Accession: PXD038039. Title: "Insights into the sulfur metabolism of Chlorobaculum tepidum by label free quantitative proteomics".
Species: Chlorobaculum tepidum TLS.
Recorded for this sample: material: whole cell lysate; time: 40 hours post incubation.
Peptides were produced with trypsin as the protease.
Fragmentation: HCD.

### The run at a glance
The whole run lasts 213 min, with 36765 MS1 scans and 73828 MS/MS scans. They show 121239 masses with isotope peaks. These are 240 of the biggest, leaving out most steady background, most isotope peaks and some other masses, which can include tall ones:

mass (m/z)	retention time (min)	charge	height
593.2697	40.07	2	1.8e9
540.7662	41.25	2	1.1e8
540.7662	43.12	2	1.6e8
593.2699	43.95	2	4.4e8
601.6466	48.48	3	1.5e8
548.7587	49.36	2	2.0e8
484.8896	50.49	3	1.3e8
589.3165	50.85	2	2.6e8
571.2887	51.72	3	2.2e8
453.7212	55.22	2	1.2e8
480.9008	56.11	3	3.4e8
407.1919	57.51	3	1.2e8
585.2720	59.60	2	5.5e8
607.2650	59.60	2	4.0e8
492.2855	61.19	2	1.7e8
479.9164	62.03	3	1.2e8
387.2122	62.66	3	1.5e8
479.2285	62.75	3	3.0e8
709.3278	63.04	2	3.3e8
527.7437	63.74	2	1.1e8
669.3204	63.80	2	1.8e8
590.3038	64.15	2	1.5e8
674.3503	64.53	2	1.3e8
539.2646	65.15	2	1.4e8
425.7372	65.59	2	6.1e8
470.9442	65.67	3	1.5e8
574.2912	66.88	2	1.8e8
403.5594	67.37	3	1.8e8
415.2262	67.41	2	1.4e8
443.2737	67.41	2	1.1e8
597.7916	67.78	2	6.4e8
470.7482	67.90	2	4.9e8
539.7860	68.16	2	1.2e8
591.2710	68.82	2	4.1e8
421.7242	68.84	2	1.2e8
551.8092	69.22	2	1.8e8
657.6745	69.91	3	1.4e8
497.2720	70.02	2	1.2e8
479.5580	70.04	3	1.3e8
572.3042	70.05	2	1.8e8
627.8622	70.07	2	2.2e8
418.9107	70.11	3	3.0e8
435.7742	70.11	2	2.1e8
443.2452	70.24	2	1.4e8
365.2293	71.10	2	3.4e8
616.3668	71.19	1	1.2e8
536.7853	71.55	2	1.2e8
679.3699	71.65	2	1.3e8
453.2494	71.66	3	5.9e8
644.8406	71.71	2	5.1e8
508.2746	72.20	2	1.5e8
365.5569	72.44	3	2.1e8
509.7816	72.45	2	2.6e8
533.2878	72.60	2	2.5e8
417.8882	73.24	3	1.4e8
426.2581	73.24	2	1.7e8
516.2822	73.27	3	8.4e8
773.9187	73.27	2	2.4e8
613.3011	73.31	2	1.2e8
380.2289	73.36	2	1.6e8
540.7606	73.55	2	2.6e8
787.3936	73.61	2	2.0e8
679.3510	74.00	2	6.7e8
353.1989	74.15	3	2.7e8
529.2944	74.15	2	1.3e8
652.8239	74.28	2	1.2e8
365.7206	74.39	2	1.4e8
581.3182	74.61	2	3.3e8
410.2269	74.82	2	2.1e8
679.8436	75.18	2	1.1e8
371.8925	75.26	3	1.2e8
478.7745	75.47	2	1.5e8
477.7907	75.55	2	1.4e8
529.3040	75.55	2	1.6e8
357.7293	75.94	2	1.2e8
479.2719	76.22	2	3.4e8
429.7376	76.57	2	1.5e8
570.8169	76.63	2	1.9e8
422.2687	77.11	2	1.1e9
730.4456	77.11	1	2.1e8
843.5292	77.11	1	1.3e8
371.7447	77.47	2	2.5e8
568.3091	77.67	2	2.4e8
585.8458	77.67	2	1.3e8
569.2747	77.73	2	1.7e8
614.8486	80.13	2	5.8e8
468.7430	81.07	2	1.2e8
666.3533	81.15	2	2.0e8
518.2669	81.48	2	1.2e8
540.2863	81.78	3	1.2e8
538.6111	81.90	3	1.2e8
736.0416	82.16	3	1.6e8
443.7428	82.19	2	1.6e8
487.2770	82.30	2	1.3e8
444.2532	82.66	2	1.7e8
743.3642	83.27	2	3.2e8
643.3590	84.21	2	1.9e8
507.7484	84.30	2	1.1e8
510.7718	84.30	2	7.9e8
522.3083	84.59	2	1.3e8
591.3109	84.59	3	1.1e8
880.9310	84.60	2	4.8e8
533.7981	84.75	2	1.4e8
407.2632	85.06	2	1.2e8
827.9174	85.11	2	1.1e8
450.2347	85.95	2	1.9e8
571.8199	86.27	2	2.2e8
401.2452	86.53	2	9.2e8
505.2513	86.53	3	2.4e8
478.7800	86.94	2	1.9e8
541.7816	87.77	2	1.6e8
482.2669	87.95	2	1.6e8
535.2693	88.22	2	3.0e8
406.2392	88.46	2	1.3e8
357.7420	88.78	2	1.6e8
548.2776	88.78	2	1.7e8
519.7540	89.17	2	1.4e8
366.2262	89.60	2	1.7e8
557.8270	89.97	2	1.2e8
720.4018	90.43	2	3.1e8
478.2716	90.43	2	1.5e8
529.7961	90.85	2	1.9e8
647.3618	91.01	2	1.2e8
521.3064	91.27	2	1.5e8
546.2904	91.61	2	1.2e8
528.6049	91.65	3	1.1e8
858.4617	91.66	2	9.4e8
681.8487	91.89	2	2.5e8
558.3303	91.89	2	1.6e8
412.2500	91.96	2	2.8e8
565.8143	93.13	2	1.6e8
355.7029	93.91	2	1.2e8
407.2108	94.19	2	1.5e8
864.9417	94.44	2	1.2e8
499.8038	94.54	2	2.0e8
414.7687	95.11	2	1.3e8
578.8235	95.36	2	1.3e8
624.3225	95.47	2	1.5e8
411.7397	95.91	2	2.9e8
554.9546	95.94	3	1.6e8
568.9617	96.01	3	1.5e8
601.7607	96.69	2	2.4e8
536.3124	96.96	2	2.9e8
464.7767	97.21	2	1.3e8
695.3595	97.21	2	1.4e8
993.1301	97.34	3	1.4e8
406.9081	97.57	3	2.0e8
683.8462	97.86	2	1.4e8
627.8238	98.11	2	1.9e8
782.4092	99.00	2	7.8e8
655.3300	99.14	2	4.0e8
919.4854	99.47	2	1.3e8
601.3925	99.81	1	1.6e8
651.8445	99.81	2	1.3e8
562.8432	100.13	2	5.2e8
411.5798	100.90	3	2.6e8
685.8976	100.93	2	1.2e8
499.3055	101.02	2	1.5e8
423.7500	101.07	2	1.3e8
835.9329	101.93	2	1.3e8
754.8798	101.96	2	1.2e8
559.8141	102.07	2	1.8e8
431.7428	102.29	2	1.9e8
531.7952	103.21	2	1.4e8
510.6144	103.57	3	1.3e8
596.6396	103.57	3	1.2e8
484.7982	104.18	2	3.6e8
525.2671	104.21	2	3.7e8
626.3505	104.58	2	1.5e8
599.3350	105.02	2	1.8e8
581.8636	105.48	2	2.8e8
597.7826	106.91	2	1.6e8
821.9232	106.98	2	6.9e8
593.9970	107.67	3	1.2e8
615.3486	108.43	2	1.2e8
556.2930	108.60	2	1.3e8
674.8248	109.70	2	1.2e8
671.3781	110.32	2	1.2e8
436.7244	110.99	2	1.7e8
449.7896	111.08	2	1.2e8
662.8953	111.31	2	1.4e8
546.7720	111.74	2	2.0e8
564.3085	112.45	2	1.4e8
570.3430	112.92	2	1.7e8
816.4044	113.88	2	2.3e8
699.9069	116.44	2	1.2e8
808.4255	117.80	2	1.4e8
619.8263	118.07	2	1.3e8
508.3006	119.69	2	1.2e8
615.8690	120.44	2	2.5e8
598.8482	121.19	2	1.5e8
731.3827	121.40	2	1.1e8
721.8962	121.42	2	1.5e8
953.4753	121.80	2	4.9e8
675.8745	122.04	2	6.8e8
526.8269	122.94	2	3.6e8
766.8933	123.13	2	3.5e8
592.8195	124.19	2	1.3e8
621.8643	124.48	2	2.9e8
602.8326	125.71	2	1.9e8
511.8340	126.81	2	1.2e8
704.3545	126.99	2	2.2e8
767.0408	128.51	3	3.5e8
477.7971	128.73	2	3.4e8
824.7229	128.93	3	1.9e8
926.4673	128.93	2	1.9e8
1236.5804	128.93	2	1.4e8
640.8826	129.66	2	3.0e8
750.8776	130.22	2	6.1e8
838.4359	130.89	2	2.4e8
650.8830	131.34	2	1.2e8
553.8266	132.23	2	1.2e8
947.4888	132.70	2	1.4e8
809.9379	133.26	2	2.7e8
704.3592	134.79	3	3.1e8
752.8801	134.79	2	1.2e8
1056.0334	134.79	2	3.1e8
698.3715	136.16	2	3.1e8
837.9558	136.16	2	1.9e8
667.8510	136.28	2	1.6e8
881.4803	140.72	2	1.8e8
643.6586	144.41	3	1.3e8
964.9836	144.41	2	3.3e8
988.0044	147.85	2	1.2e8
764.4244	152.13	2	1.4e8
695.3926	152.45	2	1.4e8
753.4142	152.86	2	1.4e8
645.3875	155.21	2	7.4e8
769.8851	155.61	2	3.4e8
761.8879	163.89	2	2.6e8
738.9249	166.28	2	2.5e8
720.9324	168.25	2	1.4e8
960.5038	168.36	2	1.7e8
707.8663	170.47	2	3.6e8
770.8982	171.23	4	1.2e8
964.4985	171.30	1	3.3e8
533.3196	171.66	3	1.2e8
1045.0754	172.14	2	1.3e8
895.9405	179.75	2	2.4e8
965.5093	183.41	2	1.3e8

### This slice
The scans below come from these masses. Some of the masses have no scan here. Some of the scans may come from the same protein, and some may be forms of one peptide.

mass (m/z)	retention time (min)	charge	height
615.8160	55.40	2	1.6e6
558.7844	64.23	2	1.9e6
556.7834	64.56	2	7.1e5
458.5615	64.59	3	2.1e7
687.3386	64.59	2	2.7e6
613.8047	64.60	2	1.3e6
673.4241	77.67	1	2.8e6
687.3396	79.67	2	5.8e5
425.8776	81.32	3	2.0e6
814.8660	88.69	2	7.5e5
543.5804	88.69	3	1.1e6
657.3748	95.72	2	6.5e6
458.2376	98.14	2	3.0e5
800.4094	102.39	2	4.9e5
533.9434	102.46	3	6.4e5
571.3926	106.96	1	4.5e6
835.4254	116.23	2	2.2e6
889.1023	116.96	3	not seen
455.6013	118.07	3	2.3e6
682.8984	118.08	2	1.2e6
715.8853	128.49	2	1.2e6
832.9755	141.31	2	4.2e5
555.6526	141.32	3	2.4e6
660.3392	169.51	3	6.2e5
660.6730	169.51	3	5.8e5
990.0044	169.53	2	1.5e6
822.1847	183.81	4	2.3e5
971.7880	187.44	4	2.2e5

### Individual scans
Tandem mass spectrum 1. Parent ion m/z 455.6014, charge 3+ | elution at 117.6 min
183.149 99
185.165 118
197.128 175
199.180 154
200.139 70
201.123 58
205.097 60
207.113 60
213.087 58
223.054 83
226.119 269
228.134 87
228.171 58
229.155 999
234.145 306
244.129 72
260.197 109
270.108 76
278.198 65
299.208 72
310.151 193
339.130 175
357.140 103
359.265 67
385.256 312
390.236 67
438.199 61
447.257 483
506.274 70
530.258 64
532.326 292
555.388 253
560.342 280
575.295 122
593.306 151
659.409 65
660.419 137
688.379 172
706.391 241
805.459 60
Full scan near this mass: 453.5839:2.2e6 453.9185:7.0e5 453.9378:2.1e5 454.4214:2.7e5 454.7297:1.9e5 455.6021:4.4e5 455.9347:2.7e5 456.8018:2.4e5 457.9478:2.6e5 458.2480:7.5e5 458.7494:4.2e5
Peak labels:
226.119 int GVS-H2O
228.134 int LGG
234.145 y2
244.129 int GVS
310.151 b3
390.236 y4
447.257 y5
506.274 b5
560.342 y6
575.295 b6-H2O
593.306 b6
659.409 y7
688.379 b7-H2O
706.391 b7
805.459 b8
ID: ATHPVSLVLGGVSK [0.99]
From: Hydrogenase/sulfur reductase, alpha subunit (hydA, Q8KB95)

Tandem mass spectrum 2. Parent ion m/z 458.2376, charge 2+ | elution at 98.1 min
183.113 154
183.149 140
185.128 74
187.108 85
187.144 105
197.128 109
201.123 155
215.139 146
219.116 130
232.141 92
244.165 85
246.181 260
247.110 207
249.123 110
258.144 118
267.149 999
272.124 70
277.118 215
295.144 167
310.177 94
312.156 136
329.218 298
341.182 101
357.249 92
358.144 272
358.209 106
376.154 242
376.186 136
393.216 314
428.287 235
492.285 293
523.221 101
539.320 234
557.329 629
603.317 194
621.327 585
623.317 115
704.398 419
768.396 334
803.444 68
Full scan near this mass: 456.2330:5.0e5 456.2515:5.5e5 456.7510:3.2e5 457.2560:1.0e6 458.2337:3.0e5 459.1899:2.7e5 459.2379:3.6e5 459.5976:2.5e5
Peak labels:
246.181 y2
267.149 a2
295.144 b2
329.218 y3-CH4SO
358.144 int EVM(+15.99)-H2O
376.154 int EVM(+15.99)
376.186 y3-NH3
393.216 y3
428.287 y4-CH4SO
492.285 y4
523.221 int FEVM(+15.99)
557.329 y5-CH4SO
603.317 y5-H2O
621.327 y5
704.398 y6-CH4SO
768.396 y6
ID: FFEVM(+15.99)VK [0.99]
From: Hydrogenase/sulfur reductase, alpha subunit (hydA, Q8KB95)

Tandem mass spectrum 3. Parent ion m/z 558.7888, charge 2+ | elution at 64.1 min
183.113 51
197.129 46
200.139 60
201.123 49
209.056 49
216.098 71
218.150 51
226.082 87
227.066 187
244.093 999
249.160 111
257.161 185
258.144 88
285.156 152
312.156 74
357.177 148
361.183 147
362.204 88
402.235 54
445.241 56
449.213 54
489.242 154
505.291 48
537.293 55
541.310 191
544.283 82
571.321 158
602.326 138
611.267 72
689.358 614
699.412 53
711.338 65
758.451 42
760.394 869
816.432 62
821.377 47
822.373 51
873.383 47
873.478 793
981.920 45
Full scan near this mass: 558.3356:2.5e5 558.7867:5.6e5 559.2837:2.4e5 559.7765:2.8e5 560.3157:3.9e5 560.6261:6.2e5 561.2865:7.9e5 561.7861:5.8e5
Peak labels:
183.113 int SL-H2O
201.123 int SL
216.098 a2
226.082 b2-H2O
227.066 b2-NH3
244.093 b2
357.177 b3
361.183 y3
489.242 y4
602.326 y5
689.358 y6
760.394 y7
873.478 y8
ID: DQLASLQGER [0.90]
From: Phenylacetate-coenzyme A ligase (paaK, Q8KG56)

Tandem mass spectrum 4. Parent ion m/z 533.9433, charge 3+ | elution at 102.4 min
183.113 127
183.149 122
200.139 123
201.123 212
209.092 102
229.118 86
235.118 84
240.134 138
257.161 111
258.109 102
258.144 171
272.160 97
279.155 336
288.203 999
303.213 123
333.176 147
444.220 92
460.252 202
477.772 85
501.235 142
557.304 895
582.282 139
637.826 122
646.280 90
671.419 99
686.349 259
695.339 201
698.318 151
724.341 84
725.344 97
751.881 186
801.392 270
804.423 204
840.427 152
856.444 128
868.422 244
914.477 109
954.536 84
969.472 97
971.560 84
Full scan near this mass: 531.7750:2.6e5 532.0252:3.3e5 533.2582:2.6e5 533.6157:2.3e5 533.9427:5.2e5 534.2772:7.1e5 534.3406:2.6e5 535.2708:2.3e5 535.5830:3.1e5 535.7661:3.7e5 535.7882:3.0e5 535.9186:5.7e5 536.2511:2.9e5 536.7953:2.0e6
Peak labels:
201.123 int DI-CO
229.118 int DI
258.109 int QE
279.155 y5^2
288.203 y2
460.252 y4
557.304 y5
686.349 y6
801.392 b7
914.477 b8
ID: NKLQEMGIEPGDIR [0.90]
From: Phenylacetate-coenzyme A ligase (paaK, Q8KG56)

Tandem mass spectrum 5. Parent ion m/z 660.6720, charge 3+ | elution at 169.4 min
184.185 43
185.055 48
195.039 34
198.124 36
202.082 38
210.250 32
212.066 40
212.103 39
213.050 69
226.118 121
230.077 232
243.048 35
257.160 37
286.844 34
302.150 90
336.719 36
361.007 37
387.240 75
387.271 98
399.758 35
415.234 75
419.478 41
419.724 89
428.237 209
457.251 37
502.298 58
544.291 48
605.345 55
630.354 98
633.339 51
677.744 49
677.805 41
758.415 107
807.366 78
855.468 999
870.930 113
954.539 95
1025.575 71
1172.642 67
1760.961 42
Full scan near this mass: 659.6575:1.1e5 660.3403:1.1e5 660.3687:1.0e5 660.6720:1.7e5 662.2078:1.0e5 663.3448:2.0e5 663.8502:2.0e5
Peak labels:
198.124 int PQ-CO
202.082 a2
212.066 b2-H2O
213.050 b2-NH3
226.118 int PQ
230.077 b2
257.160 y2-NH3
302.150 int PFG
387.271 y3
415.234 int PFGL
419.724 y7-NH3^2
428.237 y7^2
502.298 y4
630.354 y5
633.339 int PFGLFA
758.415 y6
807.366 b7
855.468 y7
954.539 y8
1025.575 y9
1172.642 y10
ID: DNYPFGLFAVPQQDIVR via the M+1 peak [0.99]
From: Phenylacetate-coenzyme A ligase (paaK, Q8KG56)

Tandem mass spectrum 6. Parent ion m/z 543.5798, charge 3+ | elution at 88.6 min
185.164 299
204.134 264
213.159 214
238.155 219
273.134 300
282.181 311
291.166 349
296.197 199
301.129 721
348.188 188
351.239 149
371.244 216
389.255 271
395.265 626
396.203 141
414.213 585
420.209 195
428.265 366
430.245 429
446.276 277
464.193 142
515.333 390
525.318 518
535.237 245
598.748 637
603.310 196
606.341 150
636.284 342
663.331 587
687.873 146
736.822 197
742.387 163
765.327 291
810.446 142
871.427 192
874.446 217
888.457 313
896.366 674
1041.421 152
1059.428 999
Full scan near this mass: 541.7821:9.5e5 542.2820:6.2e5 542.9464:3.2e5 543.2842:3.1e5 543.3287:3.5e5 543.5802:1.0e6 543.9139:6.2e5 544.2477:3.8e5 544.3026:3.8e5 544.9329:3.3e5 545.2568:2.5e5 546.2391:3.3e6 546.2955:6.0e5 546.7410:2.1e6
Peak labels:
204.134 y2
291.166 y3
414.213 int LYH
420.209 y4
464.193 int YHY
535.237 y5
598.748 y10^2
636.284 y6
736.822 y12^2
765.327 y7
896.366 y8
1041.421 y9-H2O
1059.428 y9
ID: GVLYHYMETDESGK [0.99]
From: Hydrogenase/sulfur reductase, alpha subunit (hydA, Q8KB95)

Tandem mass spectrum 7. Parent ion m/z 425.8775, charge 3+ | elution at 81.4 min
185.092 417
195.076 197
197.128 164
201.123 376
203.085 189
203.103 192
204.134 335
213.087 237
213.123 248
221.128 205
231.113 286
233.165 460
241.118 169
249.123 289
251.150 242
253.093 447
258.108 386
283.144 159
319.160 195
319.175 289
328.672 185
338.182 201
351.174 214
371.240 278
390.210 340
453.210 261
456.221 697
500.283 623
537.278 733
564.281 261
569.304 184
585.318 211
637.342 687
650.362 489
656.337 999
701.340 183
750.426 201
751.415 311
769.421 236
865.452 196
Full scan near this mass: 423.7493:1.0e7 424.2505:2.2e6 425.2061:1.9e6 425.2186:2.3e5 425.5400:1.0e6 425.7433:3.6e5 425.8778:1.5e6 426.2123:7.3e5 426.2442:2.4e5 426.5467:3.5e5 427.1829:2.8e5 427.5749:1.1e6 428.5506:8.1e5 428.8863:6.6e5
Peak labels:
203.103 a2
204.134 y2
213.087 b2-H2O
319.160 y3
328.672 y6^2
338.182 int SLH
453.210 int SLHD
456.221 y4
569.304 y5
656.337 y6
751.415 y7-H2O
769.421 y7
ID: ETEFISLHDGK [0.99]
From: Hydrogenase/sulfur reductase, alpha subunit (hydA, Q8KB95)

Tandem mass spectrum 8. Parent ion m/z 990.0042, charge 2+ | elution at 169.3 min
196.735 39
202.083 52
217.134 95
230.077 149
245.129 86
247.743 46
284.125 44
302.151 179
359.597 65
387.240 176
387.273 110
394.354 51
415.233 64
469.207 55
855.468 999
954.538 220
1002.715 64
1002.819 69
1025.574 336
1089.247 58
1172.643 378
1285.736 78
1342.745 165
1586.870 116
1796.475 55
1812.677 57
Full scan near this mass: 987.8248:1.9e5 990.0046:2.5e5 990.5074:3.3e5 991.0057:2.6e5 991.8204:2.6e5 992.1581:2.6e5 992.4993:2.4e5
Peak labels:
202.083 a2
217.134 int PF-CO
230.077 b2
245.129 int PF
302.151 int PFG
387.273 y3
415.233 int PFGL
469.207 int PQQD
855.468 y7
954.538 y8
1025.574 y9
1172.643 y10
1285.736 y11
1342.745 y12
1586.870 y14
ID: DNYPFGLFAVPQQDIVR [0.99]
From: Phenylacetate-coenzyme A ligase (paaK, Q8KG56)

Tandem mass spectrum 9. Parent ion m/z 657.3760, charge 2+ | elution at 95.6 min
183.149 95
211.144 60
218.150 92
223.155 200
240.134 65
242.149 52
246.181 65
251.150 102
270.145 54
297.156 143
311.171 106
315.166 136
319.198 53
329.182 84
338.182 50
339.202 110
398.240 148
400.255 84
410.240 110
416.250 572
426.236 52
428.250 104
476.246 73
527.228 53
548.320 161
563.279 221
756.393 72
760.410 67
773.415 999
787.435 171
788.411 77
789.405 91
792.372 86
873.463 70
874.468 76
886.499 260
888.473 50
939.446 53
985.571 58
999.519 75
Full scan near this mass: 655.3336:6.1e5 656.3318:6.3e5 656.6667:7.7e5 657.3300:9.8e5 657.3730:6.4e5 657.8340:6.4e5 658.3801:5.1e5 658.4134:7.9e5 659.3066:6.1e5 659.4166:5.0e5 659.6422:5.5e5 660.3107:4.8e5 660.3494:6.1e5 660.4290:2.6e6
Peak labels:
183.149 int IP-CO
211.144 int IP
242.149 b3
311.171 b4-H2O
315.166 int GASV
329.182 b4
400.255 a5
410.240 b5-H2O
428.250 b5
476.246 y5
563.279 y6
756.393 y8-NH3
773.415 y8
886.499 y9
985.571 y10
ID: IGASVIPISGGNTK [0.90]
From: Phenylacetate-coenzyme A ligase (paaK, Q8KG56)
Apparently also in the isolation window: HIM(+15.99)EPPAFEVK (2+, m/z 657.33): y2 246.181, b2 251.150, b4 527.228, y7 787.435, b7 792.372, b8 939.446

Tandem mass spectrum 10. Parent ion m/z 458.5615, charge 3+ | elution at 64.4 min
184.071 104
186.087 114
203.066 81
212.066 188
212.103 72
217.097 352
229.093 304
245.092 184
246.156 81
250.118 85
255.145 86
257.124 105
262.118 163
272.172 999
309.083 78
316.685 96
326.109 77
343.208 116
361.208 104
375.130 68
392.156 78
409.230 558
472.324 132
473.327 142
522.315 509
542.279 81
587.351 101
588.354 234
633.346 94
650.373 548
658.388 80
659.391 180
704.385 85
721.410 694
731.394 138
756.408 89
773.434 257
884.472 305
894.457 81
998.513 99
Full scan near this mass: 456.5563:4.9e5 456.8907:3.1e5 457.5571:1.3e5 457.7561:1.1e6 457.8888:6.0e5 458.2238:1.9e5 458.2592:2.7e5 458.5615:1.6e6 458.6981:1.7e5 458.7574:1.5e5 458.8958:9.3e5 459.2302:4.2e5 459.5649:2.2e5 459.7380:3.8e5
Peak labels:
229.093 int NN
245.092 b2-NH3
255.145 y2-NH3
262.118 b2
272.172 y2
361.208 y6^2
392.156 int NNY
409.230 y3
522.315 y4
633.346 y5-NH3
650.373 y5
704.385 y6-NH3
721.410 y6
884.472 y7
998.513 y8
ID: FNNNYAQLHPR [0.99]
From: Hydrogenase/sulfur reductase, alpha subunit (hydA, Q8KB95)
Apparently also in the isolation window: AANADALIR (2+, m/z 457.76): b3 257.124, y4 472.324, y5 587.351, y6 658.388

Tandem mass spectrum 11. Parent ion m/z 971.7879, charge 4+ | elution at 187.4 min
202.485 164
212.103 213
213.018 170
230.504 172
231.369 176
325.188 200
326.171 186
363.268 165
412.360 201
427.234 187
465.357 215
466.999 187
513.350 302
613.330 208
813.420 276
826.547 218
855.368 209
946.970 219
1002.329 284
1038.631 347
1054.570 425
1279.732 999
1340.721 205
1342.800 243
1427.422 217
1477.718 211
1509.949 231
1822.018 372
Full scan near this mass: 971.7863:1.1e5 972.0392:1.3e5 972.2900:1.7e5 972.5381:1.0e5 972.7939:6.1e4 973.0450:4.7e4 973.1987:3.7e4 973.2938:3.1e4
Peak labels:
212.103 int PN
325.188 int PNL
326.171 int PLD
513.350 y4
813.420 b8
826.547 y7
1038.631 y9
1054.570 b11
1279.732 y12
1822.018 y17
ID: YGHLLTGAIGAIEPLDAAVTVPNLFAPGSPDVTIPLKR [0.60] / something unlisted [0.40]
From: Fibronectin-binding protein, putative (CT0745, Q8KEE4), if the peptide is right

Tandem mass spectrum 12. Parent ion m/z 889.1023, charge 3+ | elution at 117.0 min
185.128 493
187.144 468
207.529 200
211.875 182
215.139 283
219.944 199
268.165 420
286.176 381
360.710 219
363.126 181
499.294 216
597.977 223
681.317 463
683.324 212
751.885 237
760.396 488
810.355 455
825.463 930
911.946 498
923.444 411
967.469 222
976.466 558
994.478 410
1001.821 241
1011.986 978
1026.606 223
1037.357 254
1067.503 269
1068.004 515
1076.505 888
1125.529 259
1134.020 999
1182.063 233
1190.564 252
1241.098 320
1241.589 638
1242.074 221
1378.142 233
Peak labels:
185.128 b2
187.144 int TL-CO
215.139 int TL
268.165 b3-H2O
286.176 b3
681.317 y7
751.885 y14-NH3^2
760.396 y14^2
810.355 y8
911.946 y17^2
923.444 y9
967.469 y18-H2O^2
976.466 y18^2
994.478 y10
1011.986 y19^2
1067.503 y20-H2O^2
1068.004 y20-NH3^2
1076.505 y20^2
1134.020 y21^2
1190.564 y22^2
1241.098 y23^2
1241.589 y23^2 13C
ID: LATLDEAESTDRLQQALETSSSSGR [0.99]
From: Fibronectin-binding protein, putative (CT0745, Q8KEE4)

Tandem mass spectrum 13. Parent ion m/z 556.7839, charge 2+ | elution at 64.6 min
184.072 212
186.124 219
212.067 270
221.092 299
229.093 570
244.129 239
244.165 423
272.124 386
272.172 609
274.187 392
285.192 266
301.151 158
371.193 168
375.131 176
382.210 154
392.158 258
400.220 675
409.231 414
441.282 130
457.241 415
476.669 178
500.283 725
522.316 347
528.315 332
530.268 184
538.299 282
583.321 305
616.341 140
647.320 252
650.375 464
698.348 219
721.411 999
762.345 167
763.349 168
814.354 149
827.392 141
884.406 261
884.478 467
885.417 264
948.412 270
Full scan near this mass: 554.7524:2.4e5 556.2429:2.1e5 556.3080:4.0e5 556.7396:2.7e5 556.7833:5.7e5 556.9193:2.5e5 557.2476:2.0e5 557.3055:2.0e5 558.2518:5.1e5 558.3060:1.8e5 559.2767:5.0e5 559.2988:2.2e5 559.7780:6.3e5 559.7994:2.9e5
Against scan 10, this peptide measures about 261.11 Da lighter. The two peak together, so the shorter may have broken off the longer in the ion source. Shared peaks include that scan's y2, y3, y4, y5, y6 and y7.
Peak labels:
212.067 b2-NH3
229.093 b2
272.172 y2
375.131 b3-NH3
392.158 b3
409.231 y3
522.316 y4
650.375 y5
721.411 y6
884.478 y7
ID: NNYAQLHPR [0.99]
From: Hydrogenase/sulfur reductase, alpha subunit (hydA, Q8KB95)

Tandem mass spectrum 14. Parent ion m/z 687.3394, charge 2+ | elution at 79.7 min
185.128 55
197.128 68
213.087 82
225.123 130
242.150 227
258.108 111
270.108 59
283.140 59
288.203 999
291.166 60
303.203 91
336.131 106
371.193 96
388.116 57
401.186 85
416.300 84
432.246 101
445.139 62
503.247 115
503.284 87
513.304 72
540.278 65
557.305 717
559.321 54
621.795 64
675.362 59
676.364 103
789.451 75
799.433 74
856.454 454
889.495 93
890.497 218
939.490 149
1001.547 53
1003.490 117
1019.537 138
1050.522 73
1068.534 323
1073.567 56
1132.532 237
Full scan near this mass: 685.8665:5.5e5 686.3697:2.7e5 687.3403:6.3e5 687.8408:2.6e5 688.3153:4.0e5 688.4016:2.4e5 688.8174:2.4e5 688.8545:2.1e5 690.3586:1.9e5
Peak labels:
225.123 b2-NH3
242.150 b2
258.108 int QE
270.108 int PGD
288.203 y2
371.193 b3
540.278 y5-NH3
557.305 y5
621.795 y11-H2O^2
799.433 y7
856.454 y8
939.490 y9-CH4SO
1003.490 y9
1068.534 y10-CH4SO
1132.532 y10
ID: LQEM(+15.99)GIEPGDIR [0.99]
From: Phenylacetate-coenzyme A ligase (paaK, Q8KG56)

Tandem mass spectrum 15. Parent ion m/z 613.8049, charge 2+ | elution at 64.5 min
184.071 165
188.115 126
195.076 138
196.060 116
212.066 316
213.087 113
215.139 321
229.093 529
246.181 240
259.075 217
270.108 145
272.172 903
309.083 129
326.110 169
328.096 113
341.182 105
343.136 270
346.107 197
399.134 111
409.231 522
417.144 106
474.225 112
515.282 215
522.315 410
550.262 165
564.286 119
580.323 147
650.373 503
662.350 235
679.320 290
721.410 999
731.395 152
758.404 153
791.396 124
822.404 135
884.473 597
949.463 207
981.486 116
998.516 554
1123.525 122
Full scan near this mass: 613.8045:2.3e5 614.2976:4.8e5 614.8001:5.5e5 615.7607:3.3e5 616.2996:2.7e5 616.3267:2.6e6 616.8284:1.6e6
Against scan 13, this peptide measures about 114.04 Da heavier. Shared peaks include scan 13's b2, y2, y3, y4, y5, y6 and y7.
Peak labels:
212.066 b2-NH3
229.093 b2
272.172 y2
326.110 b3-NH3
343.136 b3
409.231 y3
522.315 y4
650.373 y5
721.410 y6
884.473 y7
981.486 y8-NH3
998.516 y8
ID: NNNYAQLHPR [0.99]
From: Hydrogenase/sulfur reductase, alpha subunit (hydA, Q8KB95)

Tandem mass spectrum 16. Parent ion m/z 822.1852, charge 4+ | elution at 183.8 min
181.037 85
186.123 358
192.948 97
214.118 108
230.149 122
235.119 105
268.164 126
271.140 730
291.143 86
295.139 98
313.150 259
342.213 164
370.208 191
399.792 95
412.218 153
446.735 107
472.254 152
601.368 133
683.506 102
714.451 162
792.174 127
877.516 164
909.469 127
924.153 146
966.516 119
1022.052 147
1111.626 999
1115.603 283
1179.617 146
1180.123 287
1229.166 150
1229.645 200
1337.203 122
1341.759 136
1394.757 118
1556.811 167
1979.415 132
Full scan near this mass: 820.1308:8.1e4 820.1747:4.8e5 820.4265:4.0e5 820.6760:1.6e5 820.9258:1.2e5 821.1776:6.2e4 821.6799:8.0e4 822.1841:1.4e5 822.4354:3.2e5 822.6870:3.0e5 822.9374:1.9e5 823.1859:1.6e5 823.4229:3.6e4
Peak labels:
186.123 int VN-CO
214.118 int VN
230.149 int TK
235.119 int PH
271.140 b3
295.139 int PSQ-H2O
313.150 int PSQ
342.213 a4
370.208 b4
412.218 int PSQV
601.368 y5
714.451 y6
877.516 y7
966.516 b26^3
1022.052 y17^2
1111.626 y9
1179.617 y20^2
1180.123 y20^2 13C
1229.166 y21^2
1556.811 y27-NH3^2
ID: GVNVFPSQVESVLLEMSETKPHYLLVVDR [0.90]
From: Phenylacetate-coenzyme A ligase (paaK, Q8KG56)

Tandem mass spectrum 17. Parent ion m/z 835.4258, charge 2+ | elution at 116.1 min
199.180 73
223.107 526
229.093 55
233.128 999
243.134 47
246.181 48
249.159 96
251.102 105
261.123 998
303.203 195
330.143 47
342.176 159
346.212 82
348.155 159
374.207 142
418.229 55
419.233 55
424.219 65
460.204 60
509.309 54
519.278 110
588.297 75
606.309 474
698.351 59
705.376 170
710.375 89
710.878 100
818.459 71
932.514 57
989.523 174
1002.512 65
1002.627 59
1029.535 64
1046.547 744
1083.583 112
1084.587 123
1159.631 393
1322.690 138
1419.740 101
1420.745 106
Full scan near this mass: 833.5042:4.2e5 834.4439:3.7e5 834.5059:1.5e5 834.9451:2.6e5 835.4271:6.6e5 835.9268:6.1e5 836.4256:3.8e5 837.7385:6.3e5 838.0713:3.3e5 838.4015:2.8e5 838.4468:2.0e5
Peak labels:
223.107 a2
229.093 int GGN
233.128 int YP-CO
246.181 y2
251.102 b2
261.123 int YP
303.203 y3
330.143 b3-H2O
342.176 int IGGN
348.155 b3
374.207 int PYI
418.229 y4
519.278 y5
588.297 y6-H2O
606.309 y6
705.376 y7
710.375 y14^2
710.878 y14^2 13C
818.459 y8
989.523 y10
1046.547 y11
1159.631 y12
1322.690 y13
1419.740 y14
1420.745 y14 13C
ID: SYPYIGGNLVSTDGVK [0.99]
From: Hydrogenase/sulfur reductase, alpha subunit (hydA, Q8KB95)

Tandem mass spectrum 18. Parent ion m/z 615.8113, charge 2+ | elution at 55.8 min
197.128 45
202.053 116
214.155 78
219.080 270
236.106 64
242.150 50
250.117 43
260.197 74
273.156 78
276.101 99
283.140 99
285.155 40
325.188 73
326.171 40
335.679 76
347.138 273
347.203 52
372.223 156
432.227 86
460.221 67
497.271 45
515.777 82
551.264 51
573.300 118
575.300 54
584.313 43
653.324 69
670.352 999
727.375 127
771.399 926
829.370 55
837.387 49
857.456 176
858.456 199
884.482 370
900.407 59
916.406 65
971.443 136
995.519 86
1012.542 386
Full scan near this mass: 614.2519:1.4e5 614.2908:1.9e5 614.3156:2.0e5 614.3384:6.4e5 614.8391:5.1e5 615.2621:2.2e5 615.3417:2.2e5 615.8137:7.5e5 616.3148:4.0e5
Peak labels:
214.155 int QI-CO
219.080 b2
242.150 int QI
276.101 int M(+15.99)Q
283.140 b3-CH4SO
335.679 y6^2
347.138 b3
347.203 y3
432.227 a4
460.221 b4
497.271 b5-CH4SO
573.300 y5
653.324 y6-NH3
670.352 y6
771.399 y7
884.482 y8
995.519 y9-NH3
1012.542 y9
ID: AM(+15.99)QITPPETAR [0.99]
From: Hydrogenase/sulfur reductase, alpha subunit (hydA, Q8KB95)

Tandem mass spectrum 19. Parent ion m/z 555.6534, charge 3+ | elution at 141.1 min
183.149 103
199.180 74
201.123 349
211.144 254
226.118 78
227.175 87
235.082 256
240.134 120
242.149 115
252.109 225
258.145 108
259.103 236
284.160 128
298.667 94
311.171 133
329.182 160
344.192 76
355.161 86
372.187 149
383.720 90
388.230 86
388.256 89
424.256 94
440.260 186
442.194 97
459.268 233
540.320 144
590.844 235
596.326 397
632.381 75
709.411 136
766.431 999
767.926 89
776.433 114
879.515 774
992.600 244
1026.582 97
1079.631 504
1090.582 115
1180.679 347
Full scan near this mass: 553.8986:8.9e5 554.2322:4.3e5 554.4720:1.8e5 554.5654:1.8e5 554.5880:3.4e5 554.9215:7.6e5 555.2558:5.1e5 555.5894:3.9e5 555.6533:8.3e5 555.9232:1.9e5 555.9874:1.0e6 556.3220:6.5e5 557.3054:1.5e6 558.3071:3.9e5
Peak labels:
199.180 int IL-CO
201.123 b2
227.175 int IL
240.134 b3-H2O
258.145 b3
259.103 int SGN
298.667 y5^2
311.171 int NLT-H2O
329.182 int NLT
344.192 a4
355.161 b4-NH3
372.187 b4
383.720 y7^2
388.230 y3
440.260 y8^2
459.268 y4
540.320 y10^2
590.844 y11^2
596.326 y5
709.411 y6
766.431 y7
767.926 y15-NH3^2
776.433 y15^2
879.515 y8
992.600 y9
1079.631 y10
1180.679 y11
ID: ISGNLTSILGLHANVR [0.99]
From: Phenylacetate-coenzyme A ligase (paaK, Q8KG56)

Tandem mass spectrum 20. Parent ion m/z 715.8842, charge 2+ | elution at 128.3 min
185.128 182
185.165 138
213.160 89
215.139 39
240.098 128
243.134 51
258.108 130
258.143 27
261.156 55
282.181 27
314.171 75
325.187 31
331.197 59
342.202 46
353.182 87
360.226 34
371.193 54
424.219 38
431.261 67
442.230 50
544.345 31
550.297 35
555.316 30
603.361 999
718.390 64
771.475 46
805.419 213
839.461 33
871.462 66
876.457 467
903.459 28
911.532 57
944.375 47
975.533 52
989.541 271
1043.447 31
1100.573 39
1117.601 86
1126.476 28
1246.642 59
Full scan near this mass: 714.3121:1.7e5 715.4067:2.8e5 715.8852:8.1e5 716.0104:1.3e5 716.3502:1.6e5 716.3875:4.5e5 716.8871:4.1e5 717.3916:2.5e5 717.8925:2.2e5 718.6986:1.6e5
Peak labels:
185.128 b2
215.139 int LE-CO
240.098 int EQ-H2O
243.134 int LE
258.108 int EQ
282.181 int PAL
314.171 b3
353.182 int LEQ-H2O
371.193 int LEQ
424.219 b4-H2O
442.230 b4
550.297 y10-H2O^2
555.316 b5
603.361 y5
718.390 y6
805.419 y7
876.457 y8
989.541 y9
1100.573 y10-NH3
1117.601 y10
1246.642 y11
ID: ALEQLASDPALFR [0.99]
From: Fibronectin-binding protein, putative (CT0745, Q8KEE4)
Apparently also in the isolation window: IVELGM(+15.99)GGLLAVNK (2+, m/z 715.41): b2 213.160, y2 261.156, b3 342.202, y3 360.226, y4 431.261, y5 544.345, y8 771.475, y10 975.533

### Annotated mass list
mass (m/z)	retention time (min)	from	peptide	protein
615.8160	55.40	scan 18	AM(+15.99)QITPPETAR	hydA
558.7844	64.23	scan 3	DQLASLQGER	paaK
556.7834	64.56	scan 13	NNYAQLHPR	hydA
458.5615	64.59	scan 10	FNNNYAQLHPR	hydA
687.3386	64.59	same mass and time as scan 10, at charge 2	FNNNYAQLHPR	hydA
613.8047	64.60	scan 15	NNNYAQLHPR	hydA
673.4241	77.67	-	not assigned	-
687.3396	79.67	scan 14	LQEM(+15.99)GIEPGDIR	paaK
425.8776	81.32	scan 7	ETEFISLHDGK	hydA
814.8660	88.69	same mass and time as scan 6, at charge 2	GVLYHYMETDESGK	hydA
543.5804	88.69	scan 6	GVLYHYMETDESGK	hydA
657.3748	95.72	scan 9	IGASVIPISGGNTK	paaK
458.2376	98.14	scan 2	FFEVM(+15.99)VK	hydA
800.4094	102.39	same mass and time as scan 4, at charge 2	NKLQEMGIEPGDIR	paaK
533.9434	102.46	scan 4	NKLQEMGIEPGDIR	paaK
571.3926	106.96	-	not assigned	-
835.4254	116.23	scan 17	SYPYIGGNLVSTDGVK	hydA
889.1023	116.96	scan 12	LATLDEAESTDRLQQALETSSSSGR	Fibronectin-binding protein, putative (Q8KEE4)
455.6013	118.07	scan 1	ATHPVSLVLGGVSK	hydA
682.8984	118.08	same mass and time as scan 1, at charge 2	ATHPVSLVLGGVSK	hydA
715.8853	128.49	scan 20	ALEQLASDPALFR	Fibronectin-binding protein, putative (Q8KEE4)
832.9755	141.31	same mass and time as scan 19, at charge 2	ISGNLTSILGLHANVR	paaK
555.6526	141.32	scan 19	ISGNLTSILGLHANVR	paaK
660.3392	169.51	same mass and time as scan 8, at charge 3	DNYPFGLFAVPQQDIVR	paaK
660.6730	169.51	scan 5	DNYPFGLFAVPQQDIVR via the M+1 peak	paaK
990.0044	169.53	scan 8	DNYPFGLFAVPQQDIVR	paaK
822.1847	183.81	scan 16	GVNVFPSQVESVLLEMSETKPHYLLVVDR	paaK
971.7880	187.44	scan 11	YGHLLTGAIGAIEPLDAAVTVPNLFAPGSPDVTIPLKR (uncertain)	Fibronectin-binding protein, putative (Q8KEE4), if the peptide is right

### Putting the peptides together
- Scans 1, 2, 6, 7, 10, 13, 15, 17 and 18: 9 peptides of Hydrogenase/sulfur reductase, alpha subunit (hydA, Q8KB95). These scans cover residues 43-49, 82-92, 157-170, 209-235, 273-283 and 353-366 of its 424 residues.
- Scans 3, 4, 5, 8, 9, 14, 16 and 19: 7 peptides of Phenylacetate-coenzyme A ligase (paaK, Q8KG56). These scans cover residues 13-22, 39-52, 70-86, 151-164, 334-362 and 394-409 of its 439 residues.
- Scans 12 and 20: 2 peptides of Fibronectin-binding protein, putative (CT0745, Q8KEE4). These scans cover residues 153-165 and 390-414 of its 542 residues. Scan 11 may belong here too.